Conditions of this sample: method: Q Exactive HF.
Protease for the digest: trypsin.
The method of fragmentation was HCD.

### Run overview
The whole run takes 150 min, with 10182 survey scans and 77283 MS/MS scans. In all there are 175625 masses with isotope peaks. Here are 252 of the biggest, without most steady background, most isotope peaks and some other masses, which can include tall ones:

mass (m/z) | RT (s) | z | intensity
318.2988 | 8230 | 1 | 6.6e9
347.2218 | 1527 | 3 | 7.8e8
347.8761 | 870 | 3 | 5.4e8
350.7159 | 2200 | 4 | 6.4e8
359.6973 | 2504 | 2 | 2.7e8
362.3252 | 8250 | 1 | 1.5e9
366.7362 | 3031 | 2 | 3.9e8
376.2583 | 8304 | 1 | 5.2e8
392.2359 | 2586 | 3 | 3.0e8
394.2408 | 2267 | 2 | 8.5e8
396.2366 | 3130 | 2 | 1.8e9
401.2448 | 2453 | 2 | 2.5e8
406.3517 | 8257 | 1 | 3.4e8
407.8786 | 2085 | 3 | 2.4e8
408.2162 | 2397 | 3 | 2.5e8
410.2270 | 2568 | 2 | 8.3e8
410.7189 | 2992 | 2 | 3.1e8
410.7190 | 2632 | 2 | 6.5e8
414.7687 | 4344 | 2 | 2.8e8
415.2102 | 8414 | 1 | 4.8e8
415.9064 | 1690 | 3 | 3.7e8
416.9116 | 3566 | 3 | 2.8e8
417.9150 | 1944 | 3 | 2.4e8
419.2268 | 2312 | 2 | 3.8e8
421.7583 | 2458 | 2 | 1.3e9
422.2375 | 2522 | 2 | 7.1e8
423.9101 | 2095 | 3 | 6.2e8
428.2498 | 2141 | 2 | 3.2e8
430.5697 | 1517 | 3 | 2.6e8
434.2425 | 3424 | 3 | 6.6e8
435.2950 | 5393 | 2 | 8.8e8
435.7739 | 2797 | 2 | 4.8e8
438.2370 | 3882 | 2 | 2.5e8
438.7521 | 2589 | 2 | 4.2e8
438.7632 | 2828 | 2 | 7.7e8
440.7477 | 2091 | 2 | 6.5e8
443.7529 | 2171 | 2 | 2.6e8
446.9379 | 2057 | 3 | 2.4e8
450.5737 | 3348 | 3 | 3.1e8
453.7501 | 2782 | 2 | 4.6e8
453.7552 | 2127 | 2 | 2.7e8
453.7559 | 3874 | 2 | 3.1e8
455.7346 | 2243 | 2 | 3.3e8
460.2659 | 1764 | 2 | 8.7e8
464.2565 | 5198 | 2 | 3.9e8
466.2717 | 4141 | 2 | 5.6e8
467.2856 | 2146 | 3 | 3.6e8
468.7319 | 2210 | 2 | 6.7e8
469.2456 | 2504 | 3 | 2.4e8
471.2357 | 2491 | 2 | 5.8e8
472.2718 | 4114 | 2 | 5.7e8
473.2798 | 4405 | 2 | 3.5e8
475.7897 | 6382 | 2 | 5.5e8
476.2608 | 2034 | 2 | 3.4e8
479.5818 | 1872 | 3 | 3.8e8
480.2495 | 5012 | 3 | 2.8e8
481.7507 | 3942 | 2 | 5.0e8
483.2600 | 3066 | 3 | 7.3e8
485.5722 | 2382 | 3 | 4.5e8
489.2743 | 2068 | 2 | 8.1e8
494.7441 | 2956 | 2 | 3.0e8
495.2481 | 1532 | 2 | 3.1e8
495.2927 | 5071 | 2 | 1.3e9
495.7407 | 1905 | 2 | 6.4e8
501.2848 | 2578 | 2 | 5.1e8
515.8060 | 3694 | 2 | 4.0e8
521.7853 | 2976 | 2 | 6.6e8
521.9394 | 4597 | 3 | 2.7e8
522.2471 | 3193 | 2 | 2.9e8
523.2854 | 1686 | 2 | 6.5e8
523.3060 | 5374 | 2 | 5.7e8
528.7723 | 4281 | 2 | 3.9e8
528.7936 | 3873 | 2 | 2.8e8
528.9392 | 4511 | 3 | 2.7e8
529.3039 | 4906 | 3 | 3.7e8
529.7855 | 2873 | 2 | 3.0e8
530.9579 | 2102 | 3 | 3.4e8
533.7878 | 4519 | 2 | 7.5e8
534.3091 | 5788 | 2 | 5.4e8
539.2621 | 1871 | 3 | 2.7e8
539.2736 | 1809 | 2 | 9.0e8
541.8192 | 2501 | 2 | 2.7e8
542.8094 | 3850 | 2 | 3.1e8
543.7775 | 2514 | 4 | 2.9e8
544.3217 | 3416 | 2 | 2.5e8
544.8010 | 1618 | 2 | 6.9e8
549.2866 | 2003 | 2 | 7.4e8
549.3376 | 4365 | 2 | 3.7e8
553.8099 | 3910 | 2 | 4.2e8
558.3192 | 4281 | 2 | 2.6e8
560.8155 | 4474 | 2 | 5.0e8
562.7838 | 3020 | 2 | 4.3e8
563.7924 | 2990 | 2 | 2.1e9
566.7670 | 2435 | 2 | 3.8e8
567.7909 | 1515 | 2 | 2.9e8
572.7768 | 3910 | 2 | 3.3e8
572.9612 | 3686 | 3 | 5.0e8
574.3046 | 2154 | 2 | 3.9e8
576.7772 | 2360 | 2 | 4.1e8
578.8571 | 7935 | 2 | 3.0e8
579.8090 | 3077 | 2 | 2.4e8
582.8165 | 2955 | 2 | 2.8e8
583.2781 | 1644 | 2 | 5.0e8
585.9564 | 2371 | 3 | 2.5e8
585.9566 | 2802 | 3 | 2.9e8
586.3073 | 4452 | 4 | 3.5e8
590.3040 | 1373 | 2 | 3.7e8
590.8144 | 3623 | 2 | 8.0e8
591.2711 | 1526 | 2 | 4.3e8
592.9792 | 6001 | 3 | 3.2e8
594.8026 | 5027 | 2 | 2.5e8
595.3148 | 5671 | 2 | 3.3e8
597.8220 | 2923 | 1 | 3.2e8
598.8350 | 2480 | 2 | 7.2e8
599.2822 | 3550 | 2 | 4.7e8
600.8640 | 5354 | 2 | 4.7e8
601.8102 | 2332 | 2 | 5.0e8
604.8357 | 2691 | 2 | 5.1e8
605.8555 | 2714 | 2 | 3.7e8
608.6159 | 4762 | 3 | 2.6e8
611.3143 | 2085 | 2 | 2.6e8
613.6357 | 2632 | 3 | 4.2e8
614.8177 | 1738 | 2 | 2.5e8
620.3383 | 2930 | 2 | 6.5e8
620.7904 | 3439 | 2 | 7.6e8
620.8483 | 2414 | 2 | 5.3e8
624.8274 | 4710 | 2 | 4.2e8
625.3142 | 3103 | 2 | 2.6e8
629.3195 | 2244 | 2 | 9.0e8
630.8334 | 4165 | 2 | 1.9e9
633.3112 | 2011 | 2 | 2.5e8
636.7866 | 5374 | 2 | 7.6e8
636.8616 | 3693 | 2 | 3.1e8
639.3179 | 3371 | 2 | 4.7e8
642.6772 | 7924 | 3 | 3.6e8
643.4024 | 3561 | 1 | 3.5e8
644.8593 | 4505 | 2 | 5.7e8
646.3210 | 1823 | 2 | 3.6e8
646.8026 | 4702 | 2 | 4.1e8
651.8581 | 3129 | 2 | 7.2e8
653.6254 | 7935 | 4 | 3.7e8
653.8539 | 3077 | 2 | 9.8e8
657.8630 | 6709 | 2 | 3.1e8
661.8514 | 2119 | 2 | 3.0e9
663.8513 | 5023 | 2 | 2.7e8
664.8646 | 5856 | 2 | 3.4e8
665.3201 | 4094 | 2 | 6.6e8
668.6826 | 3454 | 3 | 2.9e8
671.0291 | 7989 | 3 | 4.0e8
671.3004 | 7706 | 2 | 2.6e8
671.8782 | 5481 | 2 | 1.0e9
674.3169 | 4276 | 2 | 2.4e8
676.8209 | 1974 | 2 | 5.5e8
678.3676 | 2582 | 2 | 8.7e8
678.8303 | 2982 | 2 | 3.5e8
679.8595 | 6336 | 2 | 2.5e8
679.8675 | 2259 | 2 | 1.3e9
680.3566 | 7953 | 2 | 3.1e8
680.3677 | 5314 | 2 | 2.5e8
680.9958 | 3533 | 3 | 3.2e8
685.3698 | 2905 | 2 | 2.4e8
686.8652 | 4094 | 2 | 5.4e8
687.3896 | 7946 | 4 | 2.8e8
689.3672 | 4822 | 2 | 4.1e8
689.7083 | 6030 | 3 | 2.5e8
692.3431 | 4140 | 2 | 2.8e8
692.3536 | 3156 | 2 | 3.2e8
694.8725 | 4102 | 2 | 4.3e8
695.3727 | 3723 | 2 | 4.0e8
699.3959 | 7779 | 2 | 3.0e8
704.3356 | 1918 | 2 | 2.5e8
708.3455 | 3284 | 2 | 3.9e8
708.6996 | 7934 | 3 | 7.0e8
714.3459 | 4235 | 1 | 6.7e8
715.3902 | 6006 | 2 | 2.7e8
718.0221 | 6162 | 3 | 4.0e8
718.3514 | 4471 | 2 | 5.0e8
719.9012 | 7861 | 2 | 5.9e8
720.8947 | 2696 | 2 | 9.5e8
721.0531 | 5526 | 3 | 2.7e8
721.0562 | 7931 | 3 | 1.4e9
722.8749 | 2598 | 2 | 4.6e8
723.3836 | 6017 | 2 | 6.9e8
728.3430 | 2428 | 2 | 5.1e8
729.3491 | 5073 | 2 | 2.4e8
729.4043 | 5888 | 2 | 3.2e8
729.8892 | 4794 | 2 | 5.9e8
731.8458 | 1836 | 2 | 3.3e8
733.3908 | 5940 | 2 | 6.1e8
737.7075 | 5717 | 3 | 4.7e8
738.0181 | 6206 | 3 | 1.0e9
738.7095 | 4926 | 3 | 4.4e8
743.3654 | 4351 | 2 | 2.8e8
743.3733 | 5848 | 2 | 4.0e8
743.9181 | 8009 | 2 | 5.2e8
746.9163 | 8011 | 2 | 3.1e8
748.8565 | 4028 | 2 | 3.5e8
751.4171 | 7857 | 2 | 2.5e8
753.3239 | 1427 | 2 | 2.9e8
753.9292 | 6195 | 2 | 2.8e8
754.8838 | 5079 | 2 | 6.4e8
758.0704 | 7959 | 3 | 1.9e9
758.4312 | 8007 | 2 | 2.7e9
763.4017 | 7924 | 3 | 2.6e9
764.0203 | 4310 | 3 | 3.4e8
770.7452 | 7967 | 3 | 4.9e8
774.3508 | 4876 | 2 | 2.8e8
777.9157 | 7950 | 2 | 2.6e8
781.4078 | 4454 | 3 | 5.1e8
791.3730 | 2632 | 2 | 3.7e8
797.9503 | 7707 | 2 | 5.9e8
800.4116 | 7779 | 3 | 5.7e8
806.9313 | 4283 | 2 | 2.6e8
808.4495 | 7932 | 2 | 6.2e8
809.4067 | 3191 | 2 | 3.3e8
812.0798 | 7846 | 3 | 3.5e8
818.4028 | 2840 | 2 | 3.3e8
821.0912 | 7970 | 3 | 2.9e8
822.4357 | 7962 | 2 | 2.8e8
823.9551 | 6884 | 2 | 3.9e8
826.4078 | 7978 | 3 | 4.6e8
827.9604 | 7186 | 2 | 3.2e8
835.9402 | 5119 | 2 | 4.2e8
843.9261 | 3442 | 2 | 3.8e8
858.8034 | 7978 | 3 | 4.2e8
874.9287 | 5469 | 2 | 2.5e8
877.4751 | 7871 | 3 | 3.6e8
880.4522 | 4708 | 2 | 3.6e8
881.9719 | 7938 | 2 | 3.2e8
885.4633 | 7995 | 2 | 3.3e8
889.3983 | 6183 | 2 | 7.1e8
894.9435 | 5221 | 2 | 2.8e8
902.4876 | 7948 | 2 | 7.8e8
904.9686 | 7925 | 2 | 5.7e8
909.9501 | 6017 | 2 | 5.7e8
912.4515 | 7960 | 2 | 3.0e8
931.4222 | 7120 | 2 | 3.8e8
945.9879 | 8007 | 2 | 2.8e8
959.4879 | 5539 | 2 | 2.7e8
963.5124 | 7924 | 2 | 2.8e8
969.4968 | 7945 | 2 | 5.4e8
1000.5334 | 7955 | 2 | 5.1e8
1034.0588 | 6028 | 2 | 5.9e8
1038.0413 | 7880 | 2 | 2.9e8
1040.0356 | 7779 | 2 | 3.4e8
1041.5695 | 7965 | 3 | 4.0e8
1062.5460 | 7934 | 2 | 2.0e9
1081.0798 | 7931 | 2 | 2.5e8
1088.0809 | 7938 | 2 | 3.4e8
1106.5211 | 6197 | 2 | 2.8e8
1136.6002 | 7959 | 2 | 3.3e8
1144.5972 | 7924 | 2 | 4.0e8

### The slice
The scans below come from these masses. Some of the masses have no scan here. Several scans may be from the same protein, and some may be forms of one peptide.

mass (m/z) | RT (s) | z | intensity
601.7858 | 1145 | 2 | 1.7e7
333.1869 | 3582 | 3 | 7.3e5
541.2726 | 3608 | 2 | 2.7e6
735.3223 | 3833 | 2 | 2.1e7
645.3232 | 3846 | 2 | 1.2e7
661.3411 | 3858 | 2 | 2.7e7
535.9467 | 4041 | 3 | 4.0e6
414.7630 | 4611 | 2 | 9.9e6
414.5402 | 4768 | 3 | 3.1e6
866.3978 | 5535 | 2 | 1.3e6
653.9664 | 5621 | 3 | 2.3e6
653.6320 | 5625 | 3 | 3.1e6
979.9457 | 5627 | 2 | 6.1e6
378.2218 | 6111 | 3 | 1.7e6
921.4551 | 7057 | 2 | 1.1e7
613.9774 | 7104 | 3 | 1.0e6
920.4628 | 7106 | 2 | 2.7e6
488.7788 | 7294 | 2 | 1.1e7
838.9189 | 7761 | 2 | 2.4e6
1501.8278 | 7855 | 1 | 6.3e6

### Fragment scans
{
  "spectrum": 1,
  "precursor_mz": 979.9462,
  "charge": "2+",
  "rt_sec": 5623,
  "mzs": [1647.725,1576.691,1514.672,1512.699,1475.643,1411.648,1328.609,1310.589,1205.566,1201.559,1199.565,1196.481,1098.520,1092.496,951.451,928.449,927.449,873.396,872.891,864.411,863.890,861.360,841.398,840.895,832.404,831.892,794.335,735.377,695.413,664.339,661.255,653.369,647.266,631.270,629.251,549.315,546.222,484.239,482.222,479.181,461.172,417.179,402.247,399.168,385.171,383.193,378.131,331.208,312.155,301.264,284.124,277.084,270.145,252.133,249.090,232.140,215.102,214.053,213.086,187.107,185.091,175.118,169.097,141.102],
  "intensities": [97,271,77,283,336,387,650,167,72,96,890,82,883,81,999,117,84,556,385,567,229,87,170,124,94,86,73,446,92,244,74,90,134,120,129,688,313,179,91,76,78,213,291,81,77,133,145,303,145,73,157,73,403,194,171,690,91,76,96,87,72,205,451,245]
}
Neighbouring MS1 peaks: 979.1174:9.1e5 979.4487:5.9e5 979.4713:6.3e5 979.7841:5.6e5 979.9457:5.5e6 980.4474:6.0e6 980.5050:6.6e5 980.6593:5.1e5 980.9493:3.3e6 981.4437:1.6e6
Candidates, best first:
#1 VDPGTM[+15.9949]ETFTEADFAVGR	99%
Source protein: EF-hand domain-containing protein 1 (PANT1444_LOCUS19932, A0A6T7TY95, Phaeocystis antarctica)
Fragment ions: 175.118 = y1 | 187.107 = a2 | 215.102 = b2 | 232.140 = y2 | 312.155 = b3 | 331.208 = y3 | 378.131 = TM[+15.9949]E internal | 402.247 = y4 | 479.181 = TM[+15.9949]ET internal | 549.315 = y5 | 664.339 = y6 | 735.377 = y7 | 840.895 = y16-CH4SO^2 | 841.398 = y16-CH4SO^2 13C | 863.890 = y16-H2O^2 | 864.411 = y8 | 872.891 = y16^2 | 873.396 = y16^2 13C | 1647.725 = y15

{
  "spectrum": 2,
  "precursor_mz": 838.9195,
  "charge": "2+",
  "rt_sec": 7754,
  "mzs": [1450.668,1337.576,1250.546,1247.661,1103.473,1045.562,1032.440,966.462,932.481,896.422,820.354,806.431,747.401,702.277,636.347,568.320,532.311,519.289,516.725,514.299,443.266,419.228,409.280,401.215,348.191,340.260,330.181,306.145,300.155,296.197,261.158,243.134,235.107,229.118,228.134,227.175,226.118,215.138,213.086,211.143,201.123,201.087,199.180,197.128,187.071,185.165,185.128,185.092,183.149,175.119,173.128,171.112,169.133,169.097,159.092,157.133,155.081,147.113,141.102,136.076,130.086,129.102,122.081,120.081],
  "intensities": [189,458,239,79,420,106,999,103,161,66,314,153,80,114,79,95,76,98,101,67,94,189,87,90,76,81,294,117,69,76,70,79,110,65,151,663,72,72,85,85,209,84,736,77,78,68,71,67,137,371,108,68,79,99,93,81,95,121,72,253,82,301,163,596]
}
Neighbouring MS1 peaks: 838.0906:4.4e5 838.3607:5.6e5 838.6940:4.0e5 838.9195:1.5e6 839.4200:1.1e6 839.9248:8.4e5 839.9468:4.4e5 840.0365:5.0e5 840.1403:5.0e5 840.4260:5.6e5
Candidates, best first:
#1 LIISFAPDTW[+31.9898]YYR	85%
Source protein: Magnesium-protoporphyrin IX methyltransferase C-terminal domain-containing protein (PANT1444_LOCUS17697, A0A7S0HX88, Phaeocystis antarctica)
Fragment ions: 120.081 = immonium F | 136.076 = immonium Y | 141.102 = AP-CO internal | 159.092 = immonium W | 169.097 = AP internal | 173.128 = IS-CO internal | 175.119 = y1 | 185.092 = PD-CO internal | 199.180 = a2 | 201.123 = IS internal | 213.086 = PD internal | 227.175 = b2 | 235.107 = SF internal | 306.145 = SFA internal | 330.181 = ISF-H2O internal | 340.260 = b3 | 348.191 = ISF internal | 409.280 = b4-H2O | 419.228 = ISFA internal | 516.725 = y7^2 | 820.354 = y5 | 1032.440 = y7 | 1103.473 = y8 | 1250.546 = y9 | 1337.576 = y10 | 1450.668 = y11

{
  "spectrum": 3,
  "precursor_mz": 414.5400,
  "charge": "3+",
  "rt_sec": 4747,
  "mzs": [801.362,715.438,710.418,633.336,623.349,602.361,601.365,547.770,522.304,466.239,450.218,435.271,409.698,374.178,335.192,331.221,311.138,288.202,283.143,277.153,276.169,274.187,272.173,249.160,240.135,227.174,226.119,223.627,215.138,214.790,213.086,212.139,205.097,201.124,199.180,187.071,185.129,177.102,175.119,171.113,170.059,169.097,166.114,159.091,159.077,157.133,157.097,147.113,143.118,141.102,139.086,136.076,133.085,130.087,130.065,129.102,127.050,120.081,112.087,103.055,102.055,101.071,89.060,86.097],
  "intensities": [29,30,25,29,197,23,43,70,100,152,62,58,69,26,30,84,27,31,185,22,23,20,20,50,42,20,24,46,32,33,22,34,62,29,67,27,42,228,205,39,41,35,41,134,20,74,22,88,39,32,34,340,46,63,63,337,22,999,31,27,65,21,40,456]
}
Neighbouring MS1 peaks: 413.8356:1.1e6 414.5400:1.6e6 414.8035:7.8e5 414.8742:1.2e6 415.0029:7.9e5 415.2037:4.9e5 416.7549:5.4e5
Candidates, best first:
#1 FYLAWDDRR	99%
Source protein: EF-hand domain-containing protein 1 (PANT1444_LOCUS19932, A0A6T7TY95, Phaeocystis antarctica)
Fragment ions: 86.097 = immonium L/I | 112.087 = immonium R-NH3 | 120.081 = immonium F | 136.076 = immonium Y | 157.133 = LA-CO internal | 159.091 = immonium W | 166.114 = y2^2 | 175.119 = y1 | 185.129 = LA internal | 223.627 = y3^2 | 249.160 = YL-CO internal | 277.153 = YL internal | 283.143 = a2 | 311.138 = b2 | 331.221 = y2 | 374.178 = y5^2 | 409.698 = y6^2 | 466.239 = y7^2 | 547.770 = y8^2 | 801.362 = y6-NH3

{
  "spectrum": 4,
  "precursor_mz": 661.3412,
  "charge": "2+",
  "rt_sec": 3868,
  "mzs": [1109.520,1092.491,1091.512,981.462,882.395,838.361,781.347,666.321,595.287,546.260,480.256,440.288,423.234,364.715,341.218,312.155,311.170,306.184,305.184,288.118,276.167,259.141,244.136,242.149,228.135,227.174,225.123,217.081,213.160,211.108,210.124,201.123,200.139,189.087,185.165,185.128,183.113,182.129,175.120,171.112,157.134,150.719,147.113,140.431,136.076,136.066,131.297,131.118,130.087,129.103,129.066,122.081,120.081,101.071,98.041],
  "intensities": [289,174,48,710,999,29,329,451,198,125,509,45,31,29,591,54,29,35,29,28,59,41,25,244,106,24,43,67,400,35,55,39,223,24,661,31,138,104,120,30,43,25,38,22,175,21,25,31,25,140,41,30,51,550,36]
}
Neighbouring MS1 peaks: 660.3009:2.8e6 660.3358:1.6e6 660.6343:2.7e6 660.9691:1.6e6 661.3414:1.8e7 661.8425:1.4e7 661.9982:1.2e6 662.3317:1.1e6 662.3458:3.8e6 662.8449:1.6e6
Candidates, best first:
#1 VLQVTDADGFTR	99%
Source protein: EF-hand domain-containing protein 1 (PANT1444_LOCUS19932, A0A6T7TY95, Phaeocystis antarctica)
Fragment ions: 101.071 = immonium Q | 120.081 = immonium F | 175.120 = y1 | 183.113 = VT-H2O internal | 185.165 = a2 | 189.087 = TD-CO internal | 200.139 = QV-CO internal | 201.123 = VT internal | 213.160 = b2 | 217.081 = TD internal | 228.135 = QV internal | 242.149 = LQ internal | 259.141 = y2-NH3 | 276.167 = y2 | 288.118 = TDA internal | 341.218 = b3 | 423.234 = y3 | 440.288 = b4 | 480.256 = y4 | 546.260 = y10-H2O^2 | 595.287 = y5 | 666.321 = y6 | 781.347 = y7 | 882.395 = y8 | 981.462 = y9 | 1091.512 = y10-H2O | 1092.491 = y10-NH3 | 1109.520 = y10

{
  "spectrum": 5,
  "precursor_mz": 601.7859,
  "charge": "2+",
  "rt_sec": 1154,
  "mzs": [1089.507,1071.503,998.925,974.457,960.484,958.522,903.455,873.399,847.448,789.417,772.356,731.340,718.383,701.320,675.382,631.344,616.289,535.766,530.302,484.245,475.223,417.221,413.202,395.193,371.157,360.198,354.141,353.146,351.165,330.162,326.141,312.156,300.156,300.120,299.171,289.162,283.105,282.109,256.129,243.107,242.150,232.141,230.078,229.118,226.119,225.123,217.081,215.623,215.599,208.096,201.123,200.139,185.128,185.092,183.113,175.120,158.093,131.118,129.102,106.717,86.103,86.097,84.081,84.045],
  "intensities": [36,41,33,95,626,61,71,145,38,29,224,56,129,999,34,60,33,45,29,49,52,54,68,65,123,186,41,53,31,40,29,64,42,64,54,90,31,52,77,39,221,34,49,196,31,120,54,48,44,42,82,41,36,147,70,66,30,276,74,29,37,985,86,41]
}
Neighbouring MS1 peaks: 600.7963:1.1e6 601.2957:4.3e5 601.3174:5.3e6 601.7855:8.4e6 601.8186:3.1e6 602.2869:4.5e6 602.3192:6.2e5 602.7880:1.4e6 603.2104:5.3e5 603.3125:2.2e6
Candidates, best first:
#1 LDTTAPEDQGR	99%
Source protein: EF-hand domain-containing protein 1 (PANT1444_LOCUS19932, A0A6T7TY95, Phaeocystis antarctica)
Fragment ions: 84.045 = immonium E-H2O | 86.097 = immonium L/I | 158.093 = y1-NH3 | 175.120 = y1 | 201.123 = a2 | 217.081 = DT internal | 229.118 = b2 | 232.141 = y2 | 312.156 = b3-H2O | 330.162 = b3 | 351.165 = y6^2 | 360.198 = y3 | 413.202 = b4-H2O | 475.223 = y4 | 484.245 = b5-H2O | 701.320 = y6 | 772.356 = y7 | 873.399 = y8 | 974.457 = y9

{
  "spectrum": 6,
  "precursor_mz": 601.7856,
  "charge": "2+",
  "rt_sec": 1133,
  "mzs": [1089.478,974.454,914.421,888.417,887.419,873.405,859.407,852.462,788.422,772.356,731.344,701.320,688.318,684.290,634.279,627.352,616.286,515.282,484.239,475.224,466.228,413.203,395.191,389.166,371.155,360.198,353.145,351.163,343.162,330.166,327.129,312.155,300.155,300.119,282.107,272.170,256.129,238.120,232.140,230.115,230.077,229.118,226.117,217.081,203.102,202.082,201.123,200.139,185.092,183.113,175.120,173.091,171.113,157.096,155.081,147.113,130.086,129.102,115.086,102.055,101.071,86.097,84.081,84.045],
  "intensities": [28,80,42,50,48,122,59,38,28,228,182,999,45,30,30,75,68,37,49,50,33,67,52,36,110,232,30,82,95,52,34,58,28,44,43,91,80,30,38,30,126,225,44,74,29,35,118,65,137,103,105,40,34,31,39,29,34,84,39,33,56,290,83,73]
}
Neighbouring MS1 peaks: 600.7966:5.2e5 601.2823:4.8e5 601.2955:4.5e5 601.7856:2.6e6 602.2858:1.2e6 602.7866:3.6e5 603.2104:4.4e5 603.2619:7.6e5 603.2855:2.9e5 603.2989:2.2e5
The same precursor as scan 5 and at about the same time. Shared peaks include scan 5's y2, y3, y4, y6, y6^2, y7, y8 and y9.
Candidates, best first:
#1 LDTTAPEDQGR	99%
Source protein: EF-hand domain-containing protein 1 (PANT1444_LOCUS19932, A0A6T7TY95, Phaeocystis antarctica)
Fragment ions: 84.045 = immonium E-H2O | 86.097 = immonium L/I | 101.071 = immonium Q | 102.055 = immonium E | 155.081 = TA-H2O internal | 173.091 = TA internal | 175.120 = y1 | 185.092 = TT-H2O internal | 201.123 = a2 | 203.102 = TT internal | 217.081 = DT internal | 229.118 = b2 | 232.140 = y2 | 312.155 = b3-H2O | 330.166 = b3 | 351.163 = y6^2 | 360.198 = y3 | 389.166 = DTTA internal | 413.203 = b4-H2O | 475.224 = y4 | 484.239 = b5-H2O | 684.290 = y6-NH3 | 701.320 = y6 | 772.356 = y7 | 873.405 = y8 | 974.454 = y9 | 1089.478 = y10

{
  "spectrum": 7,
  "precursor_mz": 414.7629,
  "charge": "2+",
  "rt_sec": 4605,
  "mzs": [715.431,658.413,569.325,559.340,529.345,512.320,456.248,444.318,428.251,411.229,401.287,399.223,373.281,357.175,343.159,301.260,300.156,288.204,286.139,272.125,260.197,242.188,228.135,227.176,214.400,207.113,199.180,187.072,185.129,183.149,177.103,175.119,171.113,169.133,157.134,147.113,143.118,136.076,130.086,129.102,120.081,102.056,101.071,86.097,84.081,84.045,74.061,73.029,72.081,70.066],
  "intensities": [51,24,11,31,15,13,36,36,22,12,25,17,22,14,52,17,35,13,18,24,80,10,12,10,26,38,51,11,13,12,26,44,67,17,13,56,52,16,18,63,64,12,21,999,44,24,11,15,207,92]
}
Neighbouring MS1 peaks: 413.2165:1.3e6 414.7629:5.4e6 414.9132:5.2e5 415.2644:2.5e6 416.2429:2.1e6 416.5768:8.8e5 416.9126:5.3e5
Candidates, best first:
#1 AVVADLIK	95%
Source protein: serine O-acetyltransferase (PANT1444_LOCUS518, A0A7S0DXJ4, Phaeocystis antarctica)
Fragment ions: 72.081 = immonium V | 84.081 = immonium K-NH3 | 86.097 = immonium L/I | 129.102 = y1-H2O | 130.086 = y1-NH3 | 143.118 = a2 | 147.113 = y1 | 171.113 = b2 | 187.072 = AD internal | 199.180 = LI-CO internal | 227.176 = LI internal | 242.188 = a3 | 260.197 = y2 | 286.139 = VAD internal | 300.156 = ADL internal | 373.281 = y3 | 399.223 = VADL internal | 428.251 = a5 | 456.248 = b5 | 559.340 = y5 | 569.325 = b6 | 658.413 = y6

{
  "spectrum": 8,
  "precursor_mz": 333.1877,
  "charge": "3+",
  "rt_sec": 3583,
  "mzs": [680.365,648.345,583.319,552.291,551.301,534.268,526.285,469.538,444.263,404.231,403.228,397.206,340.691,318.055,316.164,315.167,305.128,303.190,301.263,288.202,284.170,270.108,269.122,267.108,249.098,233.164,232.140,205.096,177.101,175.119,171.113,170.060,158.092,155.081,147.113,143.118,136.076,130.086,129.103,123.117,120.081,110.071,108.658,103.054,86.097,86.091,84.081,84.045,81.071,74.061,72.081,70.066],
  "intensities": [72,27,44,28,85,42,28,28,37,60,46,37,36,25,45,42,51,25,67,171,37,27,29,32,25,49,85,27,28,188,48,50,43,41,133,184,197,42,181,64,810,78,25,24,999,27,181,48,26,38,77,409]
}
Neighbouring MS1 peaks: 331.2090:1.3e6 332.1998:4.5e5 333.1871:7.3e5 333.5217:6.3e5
Candidates, best first:
#1 FGLPGIEHK	45%
Source protein: J domain-containing protein (PANT1444_LOCUS17665, A0A7S0HXF2, Phaeocystis antarctica), if the peptide is right
Fragment ions: 70.066 = immonium P | 74.061 = y1^2 | 84.045 = immonium E-H2O | 84.081 = immonium K-NH3 | 86.097 = immonium L/I | 110.071 = immonium H | 120.081 = immonium F | 129.103 = y1-H2O | 130.086 = y1-NH3 | 143.118 = GL-CO internal | 147.113 = y1 | 155.081 = PG internal | 171.113 = GL internal | 177.101 = a2 | 205.096 = b2 | 249.098 = EH-H2O internal | 267.108 = EH internal | 284.170 = y2 | 340.691 = y6^2 | 397.206 = PGIE internal | 534.268 = PGIEH internal | 583.319 = y5 | 680.365 = y6

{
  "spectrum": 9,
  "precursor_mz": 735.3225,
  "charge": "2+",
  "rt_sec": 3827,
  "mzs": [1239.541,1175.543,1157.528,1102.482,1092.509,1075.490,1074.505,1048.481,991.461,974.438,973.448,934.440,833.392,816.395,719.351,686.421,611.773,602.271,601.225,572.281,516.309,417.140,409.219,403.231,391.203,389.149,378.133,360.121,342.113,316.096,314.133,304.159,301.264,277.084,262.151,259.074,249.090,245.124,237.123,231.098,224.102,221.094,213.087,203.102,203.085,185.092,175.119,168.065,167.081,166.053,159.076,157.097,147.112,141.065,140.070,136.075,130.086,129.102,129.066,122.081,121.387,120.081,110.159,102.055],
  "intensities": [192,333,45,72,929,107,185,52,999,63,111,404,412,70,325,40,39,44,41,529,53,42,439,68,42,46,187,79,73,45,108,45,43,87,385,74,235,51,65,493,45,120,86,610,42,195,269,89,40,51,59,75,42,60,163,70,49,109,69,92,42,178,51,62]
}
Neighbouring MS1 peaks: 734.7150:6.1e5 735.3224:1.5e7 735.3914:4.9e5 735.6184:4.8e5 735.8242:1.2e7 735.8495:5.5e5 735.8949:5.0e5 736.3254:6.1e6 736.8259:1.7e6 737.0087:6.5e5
Candidates, best first:
#1 TEM[+15.9949]TGTNFYFSR	99%
Source protein: Magnesium-protoporphyrin IX methyltransferase C-terminal domain-containing protein (PANT1444_LOCUS17697, A0A7S0HX88, Phaeocystis antarctica)
Fragment ions: 102.055 = immonium E | 120.081 = immonium F | 136.075 = immonium Y | 141.065 = TG-H2O internal | 159.076 = TG internal | 175.119 = y1 | 203.102 = a2 | 213.087 = b2-H2O | 221.094 = M[+15.9949]T-CO internal | 231.098 = b2 | 245.124 = y2-NH3 | 249.090 = M[+15.9949]T internal | 259.074 = EM[+15.9949]-H2O internal | 262.151 = y2 | 277.084 = EM[+15.9949] internal | 314.133 = b3-CH4SO | 360.121 = b3-H2O | 378.133 = b3 | 409.219 = y3 | 572.281 = y4 | 719.351 = y5 | 833.392 = y6 | 934.440 = y7 | 973.448 = y8-H2O | 974.438 = y8-NH3 | 991.461 = y8 | 1074.505 = y9-H2O | 1075.490 = y9-NH3 | 1092.509 = y9 | 1175.543 = y10-CH4SO | 1239.541 = y10

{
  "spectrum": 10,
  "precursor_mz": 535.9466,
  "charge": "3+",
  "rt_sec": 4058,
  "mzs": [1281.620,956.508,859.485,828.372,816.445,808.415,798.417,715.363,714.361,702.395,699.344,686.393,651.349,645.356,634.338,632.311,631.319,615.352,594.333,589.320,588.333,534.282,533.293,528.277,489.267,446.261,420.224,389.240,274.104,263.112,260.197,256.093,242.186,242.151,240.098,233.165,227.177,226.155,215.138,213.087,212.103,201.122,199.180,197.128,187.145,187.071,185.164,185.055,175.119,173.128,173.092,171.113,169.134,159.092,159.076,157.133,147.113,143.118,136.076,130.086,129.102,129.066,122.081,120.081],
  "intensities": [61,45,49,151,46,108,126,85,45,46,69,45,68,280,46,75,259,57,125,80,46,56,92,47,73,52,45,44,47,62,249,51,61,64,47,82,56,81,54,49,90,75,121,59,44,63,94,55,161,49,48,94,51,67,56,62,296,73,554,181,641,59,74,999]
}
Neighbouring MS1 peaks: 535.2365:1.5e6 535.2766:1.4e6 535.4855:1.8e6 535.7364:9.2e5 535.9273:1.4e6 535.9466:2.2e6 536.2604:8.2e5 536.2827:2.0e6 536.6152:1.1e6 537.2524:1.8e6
Candidates, best first:
#1 VPKPDGGFYGVNDLK	99%
Source protein: EF-hand domain-containing protein 1 (PANT1444_LOCUS19932, A0A6T7TY95, Phaeocystis antarctica)
Fragment ions: 120.081 = immonium F | 129.102 = y1-H2O | 130.086 = y1-NH3 | 136.076 = immonium Y | 147.113 = y1 | 169.134 = a2 | 197.128 = b2 | 213.087 = PD internal | 226.155 = PK internal | 242.186 = y2-H2O | 260.197 = y2 | 489.267 = y4 | 588.333 = y5 | 594.333 = b6 | 632.311 = y12-H2O^2 | 645.356 = y6 | 651.349 = b7 | 798.417 = b8 | 808.415 = y7 | 1281.620 = y12

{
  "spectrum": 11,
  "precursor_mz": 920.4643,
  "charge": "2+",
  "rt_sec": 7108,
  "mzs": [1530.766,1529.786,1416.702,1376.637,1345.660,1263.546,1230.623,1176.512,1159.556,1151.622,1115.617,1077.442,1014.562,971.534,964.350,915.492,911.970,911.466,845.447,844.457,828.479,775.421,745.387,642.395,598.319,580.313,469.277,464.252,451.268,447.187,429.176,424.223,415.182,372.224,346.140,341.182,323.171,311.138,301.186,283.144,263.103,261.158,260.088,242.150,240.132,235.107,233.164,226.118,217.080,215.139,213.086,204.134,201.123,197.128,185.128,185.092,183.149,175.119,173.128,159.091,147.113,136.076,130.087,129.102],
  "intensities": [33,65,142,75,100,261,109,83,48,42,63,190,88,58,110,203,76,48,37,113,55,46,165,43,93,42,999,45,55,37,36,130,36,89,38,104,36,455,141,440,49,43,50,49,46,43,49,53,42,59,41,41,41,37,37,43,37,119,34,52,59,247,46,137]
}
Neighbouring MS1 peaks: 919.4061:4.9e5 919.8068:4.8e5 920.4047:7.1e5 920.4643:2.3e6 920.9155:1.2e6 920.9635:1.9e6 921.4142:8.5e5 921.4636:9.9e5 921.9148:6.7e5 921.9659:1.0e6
Candidates, best first:
#1 YFLADDTVAVFEPPQK	99%
Source protein: EF-hand domain-containing protein 1 (PANT1444_LOCUS19932, A0A6T7TY95, Phaeocystis antarctica)
Fragment ions: 129.102 = y1-H2O | 130.087 = y1-NH3 | 136.076 = immonium Y | 147.113 = y1 | 173.128 = TV-CO internal | 185.128 = LA internal | 201.123 = TV internal | 217.080 = DT internal | 226.118 = PQ internal | 233.164 = FL-CO internal | 261.158 = FL internal | 283.144 = a2 | 311.138 = b2 | 323.171 = PPQ internal | 372.224 = y3 | 415.182 = LADD internal | 424.223 = b3 | 451.268 = y4-H2O | 469.277 = y4 | 580.313 = y5-H2O | 598.319 = y5 | 745.387 = y6 | 844.457 = y7 | 915.492 = y8 | 1014.562 = y9 | 1115.617 = y10 | 1345.660 = y12 | 1416.702 = y13 | 1529.786 = y14

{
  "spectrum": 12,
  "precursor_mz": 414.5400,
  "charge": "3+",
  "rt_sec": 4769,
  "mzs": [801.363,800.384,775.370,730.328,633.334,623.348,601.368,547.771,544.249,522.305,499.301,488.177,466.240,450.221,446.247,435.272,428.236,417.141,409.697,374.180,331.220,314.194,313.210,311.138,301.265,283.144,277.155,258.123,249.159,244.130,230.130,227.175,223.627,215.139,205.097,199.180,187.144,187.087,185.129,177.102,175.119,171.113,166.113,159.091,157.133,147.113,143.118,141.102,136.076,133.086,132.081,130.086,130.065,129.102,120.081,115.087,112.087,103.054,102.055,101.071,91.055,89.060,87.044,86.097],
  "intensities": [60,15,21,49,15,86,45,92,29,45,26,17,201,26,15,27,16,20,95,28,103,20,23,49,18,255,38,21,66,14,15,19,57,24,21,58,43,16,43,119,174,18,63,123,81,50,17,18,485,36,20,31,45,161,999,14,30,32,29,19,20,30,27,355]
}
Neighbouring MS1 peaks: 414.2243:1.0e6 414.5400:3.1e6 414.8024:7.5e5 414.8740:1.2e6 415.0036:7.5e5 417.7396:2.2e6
Same precursor as scan 3 and at about the same time. Recurring here: that scan's y1, y2, y2^2, y3^2, y5^2, y6^2, y7^2 and y8^2.
Candidates, best first:
#1 FYLAWDDRR	99%
Source protein: EF-hand domain-containing protein 1 (PANT1444_LOCUS19932, A0A6T7TY95, Phaeocystis antarctica)
Fragment ions: 86.097 = immonium L/I | 112.087 = immonium R-NH3 | 120.081 = immonium F | 136.076 = immonium Y | 157.133 = LA-CO internal | 159.091 = immonium W | 166.113 = y2^2 | 175.119 = y1 | 185.129 = LA internal | 223.627 = y3^2 | 230.130 = AW-CO internal | 249.159 = YL-CO internal | 258.123 = AW internal | 277.155 = YL internal | 283.144 = a2 | 311.138 = b2 | 313.210 = y2-H2O | 314.194 = y2-NH3 | 331.220 = y2 | 374.180 = y5^2 | 409.697 = y6^2 | 417.141 = WDD internal | 428.236 = y3-H2O | 446.247 = y3 | 466.240 = y7^2 | 488.177 = AWDD internal | 544.249 = y4-NH3 | 547.771 = y8^2 | 730.328 = y5-NH3 | 800.384 = y6-H2O | 801.363 = y6-NH3

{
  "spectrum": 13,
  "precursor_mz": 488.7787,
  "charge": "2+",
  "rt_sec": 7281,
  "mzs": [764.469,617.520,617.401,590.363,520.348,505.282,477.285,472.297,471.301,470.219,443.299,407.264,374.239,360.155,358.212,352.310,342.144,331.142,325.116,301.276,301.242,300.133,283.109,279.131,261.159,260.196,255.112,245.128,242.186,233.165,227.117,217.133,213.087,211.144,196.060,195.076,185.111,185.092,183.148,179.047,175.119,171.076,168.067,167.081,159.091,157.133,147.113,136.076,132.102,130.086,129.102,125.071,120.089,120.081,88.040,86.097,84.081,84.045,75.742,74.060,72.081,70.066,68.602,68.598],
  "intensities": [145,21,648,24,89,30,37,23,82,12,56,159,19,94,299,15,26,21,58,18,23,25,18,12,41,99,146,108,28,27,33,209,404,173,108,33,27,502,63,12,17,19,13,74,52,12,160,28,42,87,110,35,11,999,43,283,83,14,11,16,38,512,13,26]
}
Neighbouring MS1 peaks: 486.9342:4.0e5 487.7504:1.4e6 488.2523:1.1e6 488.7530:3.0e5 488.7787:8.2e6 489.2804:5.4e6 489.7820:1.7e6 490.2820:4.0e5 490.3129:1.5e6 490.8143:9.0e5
Candidates, best first:
#1 DPFPLFLK	99%
Source protein: EF-hand domain-containing protein 1 (PANT1444_LOCUS19932, A0A6T7TY95, Phaeocystis antarctica)
Fragment ions: 70.066 = immonium P | 84.081 = immonium K-NH3 | 86.097 = immonium L/I | 88.040 = a1 | 120.081 = immonium F | 129.102 = y1-H2O | 130.086 = y1-NH3 | 147.113 = y1 | 183.148 = PL-CO internal | 185.092 = a2 | 195.076 = b2-H2O | 211.144 = PL internal | 213.087 = b2 | 217.133 = PF-CO internal | 233.165 = LF-CO internal | 242.186 = y2-H2O | 245.128 = PF internal | 260.196 = y2 | 261.159 = LF internal | 342.144 = b3-H2O | 358.212 = FPL internal | 360.155 = b3 | 407.264 = y3 | 505.282 = FPLF internal | 520.348 = y4 | 617.401 = y5 | 764.469 = y6

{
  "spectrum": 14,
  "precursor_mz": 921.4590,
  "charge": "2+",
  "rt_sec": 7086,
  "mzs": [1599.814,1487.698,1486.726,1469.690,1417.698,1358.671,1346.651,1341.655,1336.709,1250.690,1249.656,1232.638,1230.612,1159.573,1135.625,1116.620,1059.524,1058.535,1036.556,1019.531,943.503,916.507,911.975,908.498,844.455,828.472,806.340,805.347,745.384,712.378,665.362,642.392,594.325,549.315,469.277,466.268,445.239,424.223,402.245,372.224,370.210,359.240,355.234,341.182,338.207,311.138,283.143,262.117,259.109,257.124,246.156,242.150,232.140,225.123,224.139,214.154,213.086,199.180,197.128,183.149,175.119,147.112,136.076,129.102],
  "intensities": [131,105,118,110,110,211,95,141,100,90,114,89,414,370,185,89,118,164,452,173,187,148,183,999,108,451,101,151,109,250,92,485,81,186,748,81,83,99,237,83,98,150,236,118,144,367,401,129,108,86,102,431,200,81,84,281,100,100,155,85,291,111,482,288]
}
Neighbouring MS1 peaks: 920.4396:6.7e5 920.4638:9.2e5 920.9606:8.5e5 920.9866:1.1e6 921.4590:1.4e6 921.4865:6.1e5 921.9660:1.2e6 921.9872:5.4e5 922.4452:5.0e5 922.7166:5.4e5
Candidates, best first:
#1 YFLADDTVAVFEPPQK isolated at M+2	70%
Source protein: EF-hand domain-containing protein 1 (PANT1444_LOCUS19932, A0A6T7TY95, Phaeocystis antarctica), if the peptide is right
Fragment ions: 129.102 = y1-H2O | 136.076 = immonium Y | 147.112 = y1 | 283.143 = a2 | 311.138 = b2 | 372.224 = y3 | 424.223 = b3 | 469.277 = y4 | 745.384 = y6 | 844.455 = y7

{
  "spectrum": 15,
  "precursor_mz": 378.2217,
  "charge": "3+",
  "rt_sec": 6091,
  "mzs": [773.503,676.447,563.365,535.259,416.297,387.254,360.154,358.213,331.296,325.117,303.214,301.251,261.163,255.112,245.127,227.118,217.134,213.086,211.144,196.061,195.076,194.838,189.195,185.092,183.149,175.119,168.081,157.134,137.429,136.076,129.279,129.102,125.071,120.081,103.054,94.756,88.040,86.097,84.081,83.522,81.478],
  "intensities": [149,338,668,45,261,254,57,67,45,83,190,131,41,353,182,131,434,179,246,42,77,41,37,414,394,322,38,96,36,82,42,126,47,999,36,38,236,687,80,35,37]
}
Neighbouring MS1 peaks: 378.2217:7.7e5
Compared with scan 13, this peptide measures about 156.10 Da heavier. Recurring here: scan 13's b2 and b3. Shifted by that mass: that scan's y1 to 303.214 (y2 here), y2 to 416.297 (y3 here), y3 to 563.365 (y4 here), y4 to 676.447 (y5 here), y5 to 773.503 (y6 here).
Candidates, best first:
#1 DPFPLFLKR	99%
Source protein: EF-hand domain-containing protein 1 (PANT1444_LOCUS19932, A0A6T7TY95, Phaeocystis antarctica)
Fragment ions: 84.081 = immonium K-NH3 | 86.097 = immonium L/I | 88.040 = a1 | 120.081 = immonium F | 175.119 = y1 | 183.149 = PL-CO internal | 185.092 = a2 | 195.076 = b2-H2O | 211.144 = PL internal | 213.086 = b2 | 217.134 = PF-CO internal | 245.127 = PF internal | 303.214 = y2 | 358.213 = FPL internal | 360.154 = b3 | 387.254 = y6^2 | 416.297 = y3 | 563.365 = y4 | 676.447 = y5 | 773.503 = y6

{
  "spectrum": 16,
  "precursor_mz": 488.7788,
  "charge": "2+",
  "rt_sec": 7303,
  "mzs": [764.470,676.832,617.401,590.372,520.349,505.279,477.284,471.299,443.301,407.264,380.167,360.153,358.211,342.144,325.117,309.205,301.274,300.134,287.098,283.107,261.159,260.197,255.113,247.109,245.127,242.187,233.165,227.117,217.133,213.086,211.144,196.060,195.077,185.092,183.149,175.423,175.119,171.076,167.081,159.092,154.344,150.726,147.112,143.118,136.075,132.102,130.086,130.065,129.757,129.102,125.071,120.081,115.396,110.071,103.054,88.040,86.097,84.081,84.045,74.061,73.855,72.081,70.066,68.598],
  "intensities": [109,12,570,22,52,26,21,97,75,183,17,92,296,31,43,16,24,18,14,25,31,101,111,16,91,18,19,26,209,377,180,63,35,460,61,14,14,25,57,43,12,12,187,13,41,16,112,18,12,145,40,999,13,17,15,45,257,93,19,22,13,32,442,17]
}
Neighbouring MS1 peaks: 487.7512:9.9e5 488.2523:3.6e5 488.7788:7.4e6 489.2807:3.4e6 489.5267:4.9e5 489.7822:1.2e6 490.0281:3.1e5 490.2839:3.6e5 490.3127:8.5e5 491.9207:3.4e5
The same precursor as scan 13 and at about the same time. The peaks in common include scan 13's b2, b3, y1, y2, y3, y4, y5 and y6.
Candidates, best first:
#1 DPFPLFLK	99%
Source protein: EF-hand domain-containing protein 1 (PANT1444_LOCUS19932, A0A6T7TY95, Phaeocystis antarctica)
Fragment ions: 70.066 = immonium P | 84.081 = immonium K-NH3 | 86.097 = immonium L/I | 88.040 = a1 | 120.081 = immonium F | 129.102 = y1-H2O | 130.086 = y1-NH3 | 147.112 = y1 | 183.149 = PL-CO internal | 185.092 = a2 | 195.077 = b2-H2O | 211.144 = PL internal | 213.086 = b2 | 217.133 = PF-CO internal | 233.165 = LF-CO internal | 242.187 = y2-H2O | 245.127 = PF internal | 260.197 = y2 | 261.159 = LF internal | 309.205 = y5^2 | 342.144 = b3-H2O | 358.211 = FPL internal | 360.153 = b3 | 407.264 = y3 | 471.299 = PLFL internal | 505.279 = FPLF internal | 520.349 = y4 | 617.401 = y5 | 764.470 = y6

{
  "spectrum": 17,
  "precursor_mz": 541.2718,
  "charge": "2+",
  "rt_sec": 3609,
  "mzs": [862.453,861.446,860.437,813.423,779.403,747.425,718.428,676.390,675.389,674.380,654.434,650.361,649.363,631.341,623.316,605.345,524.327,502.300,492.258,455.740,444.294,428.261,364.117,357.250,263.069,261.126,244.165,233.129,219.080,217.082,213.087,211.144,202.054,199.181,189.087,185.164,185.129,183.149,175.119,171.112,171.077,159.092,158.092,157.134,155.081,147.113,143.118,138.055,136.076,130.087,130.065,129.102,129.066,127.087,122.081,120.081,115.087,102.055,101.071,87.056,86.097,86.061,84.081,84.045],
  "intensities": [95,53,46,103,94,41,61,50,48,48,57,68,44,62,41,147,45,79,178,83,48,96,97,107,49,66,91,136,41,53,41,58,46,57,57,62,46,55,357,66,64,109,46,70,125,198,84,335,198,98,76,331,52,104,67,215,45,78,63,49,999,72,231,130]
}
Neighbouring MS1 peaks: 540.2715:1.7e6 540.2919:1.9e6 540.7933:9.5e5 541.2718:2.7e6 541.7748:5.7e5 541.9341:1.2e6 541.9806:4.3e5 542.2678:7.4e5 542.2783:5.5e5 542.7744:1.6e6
Candidates, best first:
#1 TDM[+15.9949]LLGM[+15.9949]IR	75%
Source protein: J domain-containing protein (PANT1444_LOCUS17665, A0A7S0HXF2, Phaeocystis antarctica), if the peptide is right
Fragment ions: 86.097 = immonium L/I | 158.092 = y1-NH3 | 175.119 = y1 | 189.087 = a2 | 217.082 = b2 | 364.117 = b3 | 428.261 = y4-CH4SO | 492.258 = y4 | 605.345 = y5 | 654.434 = y6-CH4SO | 718.428 = y6

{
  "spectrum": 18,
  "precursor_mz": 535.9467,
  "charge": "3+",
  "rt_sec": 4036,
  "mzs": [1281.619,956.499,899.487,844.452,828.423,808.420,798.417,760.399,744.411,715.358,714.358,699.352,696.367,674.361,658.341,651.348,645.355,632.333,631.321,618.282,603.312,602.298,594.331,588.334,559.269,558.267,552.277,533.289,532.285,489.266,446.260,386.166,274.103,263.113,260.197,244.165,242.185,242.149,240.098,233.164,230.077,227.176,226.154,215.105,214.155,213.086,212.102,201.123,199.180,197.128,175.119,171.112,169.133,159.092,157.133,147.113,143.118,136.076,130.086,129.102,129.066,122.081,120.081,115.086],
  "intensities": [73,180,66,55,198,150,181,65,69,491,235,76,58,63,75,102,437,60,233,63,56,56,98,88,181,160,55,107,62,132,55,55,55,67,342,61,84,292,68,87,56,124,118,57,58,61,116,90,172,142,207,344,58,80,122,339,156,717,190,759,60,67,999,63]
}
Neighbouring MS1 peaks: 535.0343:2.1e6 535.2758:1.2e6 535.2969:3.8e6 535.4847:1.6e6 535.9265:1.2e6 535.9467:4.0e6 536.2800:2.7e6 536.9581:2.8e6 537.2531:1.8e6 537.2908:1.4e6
Same precursor as scan 10 and at about the same time. Shared peaks include that scan's b8, y1, y2, y4, y5, y6, y7 and y12.
Candidates, best first:
#1 VPKPDGGFYGVNDLK	99%
Source protein: EF-hand domain-containing protein 1 (PANT1444_LOCUS19932, A0A6T7TY95, Phaeocystis antarctica)
Fragment ions: 120.081 = immonium F | 129.102 = y1-H2O | 130.086 = y1-NH3 | 136.076 = immonium Y | 147.113 = y1 | 169.133 = a2 | 197.128 = b2 | 230.077 = DGG internal | 242.185 = y2-H2O | 260.197 = y2 | 386.166 = GVND internal | 489.266 = y4 | 552.277 = PKPDGG internal | 588.334 = y5 | 594.331 = b6 | 645.355 = y6 | 651.348 = b7 | 798.417 = b8 | 808.420 = y7 | 1281.619 = y12

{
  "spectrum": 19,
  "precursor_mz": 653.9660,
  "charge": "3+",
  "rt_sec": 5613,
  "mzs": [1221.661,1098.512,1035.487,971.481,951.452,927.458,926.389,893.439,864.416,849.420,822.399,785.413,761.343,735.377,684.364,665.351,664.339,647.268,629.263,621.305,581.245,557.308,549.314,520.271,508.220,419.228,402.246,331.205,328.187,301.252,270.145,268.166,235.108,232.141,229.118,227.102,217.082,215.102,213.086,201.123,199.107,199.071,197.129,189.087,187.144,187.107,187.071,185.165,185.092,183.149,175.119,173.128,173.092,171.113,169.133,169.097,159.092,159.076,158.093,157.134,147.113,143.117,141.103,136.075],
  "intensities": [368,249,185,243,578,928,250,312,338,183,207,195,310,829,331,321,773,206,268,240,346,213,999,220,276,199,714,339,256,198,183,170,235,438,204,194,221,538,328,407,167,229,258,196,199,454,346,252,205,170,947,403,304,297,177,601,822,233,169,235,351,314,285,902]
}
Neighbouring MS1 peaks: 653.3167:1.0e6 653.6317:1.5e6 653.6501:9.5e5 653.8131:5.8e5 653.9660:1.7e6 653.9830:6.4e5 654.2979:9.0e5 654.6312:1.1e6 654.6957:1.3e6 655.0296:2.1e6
Candidates, best first:
#1 VDP[+15.9949]GTMETFTEADFAVGR isolated at M+1	55%
#2 VDPGTM[+15.9949]ETFTEADFAVGR isolated at M+1	45%
Source protein: EF-hand domain-containing protein 1 (PANT1444_LOCUS19932, A0A6T7TY95, Phaeocystis antarctica)
Fragment ions for the leading candidate: 158.093 = y1-NH3 | 175.119 = y1 | 187.107 = a2 | 215.102 = b2 | 232.141 = y2 | 331.205 = y3 | 402.246 = y4 | 549.314 = y5 | 664.339 = y6 | 735.377 = y7 | 864.416 = y8

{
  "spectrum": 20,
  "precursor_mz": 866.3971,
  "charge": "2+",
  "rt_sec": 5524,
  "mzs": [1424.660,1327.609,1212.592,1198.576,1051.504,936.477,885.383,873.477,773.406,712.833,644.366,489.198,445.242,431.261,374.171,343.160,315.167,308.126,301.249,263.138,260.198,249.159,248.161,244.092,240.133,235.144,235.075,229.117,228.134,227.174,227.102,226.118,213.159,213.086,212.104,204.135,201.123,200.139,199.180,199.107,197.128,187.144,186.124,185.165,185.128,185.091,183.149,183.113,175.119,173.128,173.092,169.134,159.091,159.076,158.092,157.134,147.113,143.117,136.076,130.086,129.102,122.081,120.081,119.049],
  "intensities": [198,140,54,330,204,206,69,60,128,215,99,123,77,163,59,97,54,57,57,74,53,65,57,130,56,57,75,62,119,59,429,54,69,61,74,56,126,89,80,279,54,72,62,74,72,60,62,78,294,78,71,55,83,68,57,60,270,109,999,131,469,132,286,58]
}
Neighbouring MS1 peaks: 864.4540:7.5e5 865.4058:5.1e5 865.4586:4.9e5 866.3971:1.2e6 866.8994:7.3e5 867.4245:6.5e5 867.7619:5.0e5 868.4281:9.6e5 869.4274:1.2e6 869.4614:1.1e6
Candidates, best first:
#1 SGYPEFDYENVGNIK	99%
Source protein: serine O-acetyltransferase (PANT1444_LOCUS518, A0A7S0DXJ4, Phaeocystis antarctica)
Fragment ions: 120.081 = immonium F | 129.102 = y1-H2O | 130.086 = y1-NH3 | 136.076 = immonium Y | 147.113 = y1 | 199.107 = PE-CO internal | 200.139 = NI-CO internal | 227.102 = PE internal | 228.134 = NI internal | 244.092 = EN internal | 260.198 = y2 | 308.126 = b3 | 343.160 = ENV internal | 374.171 = PEF internal | 431.261 = y4 | 489.198 = PEFD internal | 644.366 = y6 | 712.833 = y12^2 | 773.406 = y7 | 936.477 = y8 | 1051.504 = y9 | 1198.576 = y10 | 1327.609 = y11 | 1424.660 = y12

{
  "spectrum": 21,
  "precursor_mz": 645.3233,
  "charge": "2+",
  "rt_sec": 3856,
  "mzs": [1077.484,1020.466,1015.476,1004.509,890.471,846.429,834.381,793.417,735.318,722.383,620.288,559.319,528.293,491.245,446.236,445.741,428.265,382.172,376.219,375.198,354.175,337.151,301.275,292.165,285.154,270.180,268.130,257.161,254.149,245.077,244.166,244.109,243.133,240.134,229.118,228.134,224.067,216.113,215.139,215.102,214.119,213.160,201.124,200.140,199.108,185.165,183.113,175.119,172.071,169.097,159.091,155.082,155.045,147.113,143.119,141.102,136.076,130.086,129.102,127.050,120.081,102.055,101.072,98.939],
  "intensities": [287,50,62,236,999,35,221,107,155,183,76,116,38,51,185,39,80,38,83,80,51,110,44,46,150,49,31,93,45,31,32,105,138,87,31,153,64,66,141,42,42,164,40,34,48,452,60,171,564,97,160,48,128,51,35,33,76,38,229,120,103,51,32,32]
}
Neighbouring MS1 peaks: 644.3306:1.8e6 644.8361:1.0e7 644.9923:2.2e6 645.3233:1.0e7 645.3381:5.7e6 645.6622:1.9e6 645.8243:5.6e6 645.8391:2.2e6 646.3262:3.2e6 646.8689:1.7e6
Candidates, best first:
#1 VLGWVDQ[+0.9840]DGTAK	99%
Source protein: Magnesium-protoporphyrin IX methyltransferase C-terminal domain-containing protein (PANT1444_LOCUS17697, A0A7S0HX88, Phaeocystis antarctica)
Fragment ions: 129.102 = y1-H2O | 130.086 = y1-NH3 | 147.113 = y1 | 159.091 = immonium W | 185.165 = a2 | 200.140 = y2-H2O | 201.124 = y2-NH3 | 213.160 = b2 | 270.180 = b3 | 376.219 = y4 | 491.245 = y5 | 620.288 = y6 | 735.318 = y7 | 834.381 = y8 | 1020.466 = y9 | 1077.484 = y10

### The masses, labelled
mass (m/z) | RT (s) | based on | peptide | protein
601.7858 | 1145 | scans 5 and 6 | LDTTAPEDQGR | EF-hand domain-containing protein 1 (A0A6T7TY95)
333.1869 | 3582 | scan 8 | FGLPGIEHK (only a guess) | J domain-containing protein (A0A7S0HXF2), if the peptide is right
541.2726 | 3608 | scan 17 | TDM[+15.9949]LLGM[+15.9949]IR (uncertain) | J domain-containing protein (A0A7S0HXF2), if the peptide is right
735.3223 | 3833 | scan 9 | TEM[+15.9949]TGTNFYFSR | Magnesium-protoporphyrin IX methyltransferase C-terminal domain-containing protein (A0A7S0HX88)
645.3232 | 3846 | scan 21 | VLGWVDQ[+0.9840]DGTAK | Magnesium-protoporphyrin IX methyltransferase C-terminal domain-containing protein (A0A7S0HX88)
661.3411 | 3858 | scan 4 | VLQVTDADGFTR | EF-hand domain-containing protein 1 (A0A6T7TY95)
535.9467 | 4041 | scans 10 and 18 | VPKPDGGFYGVNDLK | EF-hand domain-containing protein 1 (A0A6T7TY95)
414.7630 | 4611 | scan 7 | AVVADLIK | serine O-acetyltransferase (A0A7S0DXJ4)
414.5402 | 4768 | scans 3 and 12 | FYLAWDDRR | EF-hand domain-containing protein 1 (A0A6T7TY95)
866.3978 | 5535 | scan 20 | SGYPEFDYENVGNIK | serine O-acetyltransferase (A0A7S0DXJ4)
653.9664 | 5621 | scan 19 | VDP[+15.9949]GTMETFTEADFAVGR isolated at M+1 (site uncertain) | EF-hand domain-containing protein 1 (A0A6T7TY95)
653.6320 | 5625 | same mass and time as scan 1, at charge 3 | VDPGTM[+15.9949]ETFTEADFAVGR | EF-hand domain-containing protein 1 (A0A6T7TY95)
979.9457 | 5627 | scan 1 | VDPGTM[+15.9949]ETFTEADFAVGR | EF-hand domain-containing protein 1 (A0A6T7TY95)
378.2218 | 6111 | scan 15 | DPFPLFLKR | EF-hand domain-containing protein 1 (A0A6T7TY95)
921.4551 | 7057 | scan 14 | YFLADDTVAVFEPPQK isolated at M+2 (uncertain) | EF-hand domain-containing protein 1 (A0A6T7TY95), if the peptide is right
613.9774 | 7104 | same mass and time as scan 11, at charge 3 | YFLADDTVAVFEPPQK | EF-hand domain-containing protein 1 (A0A6T7TY95)
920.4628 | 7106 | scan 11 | YFLADDTVAVFEPPQK | EF-hand domain-containing protein 1 (A0A6T7TY95)
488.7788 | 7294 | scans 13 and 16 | DPFPLFLK | EF-hand domain-containing protein 1 (A0A6T7TY95)
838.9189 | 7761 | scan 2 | LIISFAPDTW[+31.9898]YYR | Magnesium-protoporphyrin IX methyltransferase C-terminal domain-containing protein (A0A7S0HX88)
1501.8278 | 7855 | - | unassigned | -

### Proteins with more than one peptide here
- Scans 1, 3, 4, 5, 6, 10, 11, 12, 13, 15, 16, 18 and 19: 8 peptides of EF-hand domain-containing protein 1 (PANT1444_LOCUS19932, A0A6T7TY95, Phaeocystis antarctica). These scans cover residues 151-165, 176-187, 268-276, 309-317, 347-364, 457-467 and 473-488 of its 635 residues. Scan 14 may belong here too.
- Scans 2, 9 and 21: 3 peptides of Magnesium-protoporphyrin IX methyltransferase C-terminal domain-containing protein (PANT1444_LOCUS17697, A0A7S0HX88, Phaeocystis antarctica). These scans cover residues 93-104, 202-214 and 254-265 of its 274 residues.
- Scans 7 and 20: 2 peptides of serine O-acetyltransferase (PANT1444_LOCUS518, A0A7S0DXJ4, Phaeocystis antarctica). These scans cover residues 29-43 and 173-180 of its 357 residues.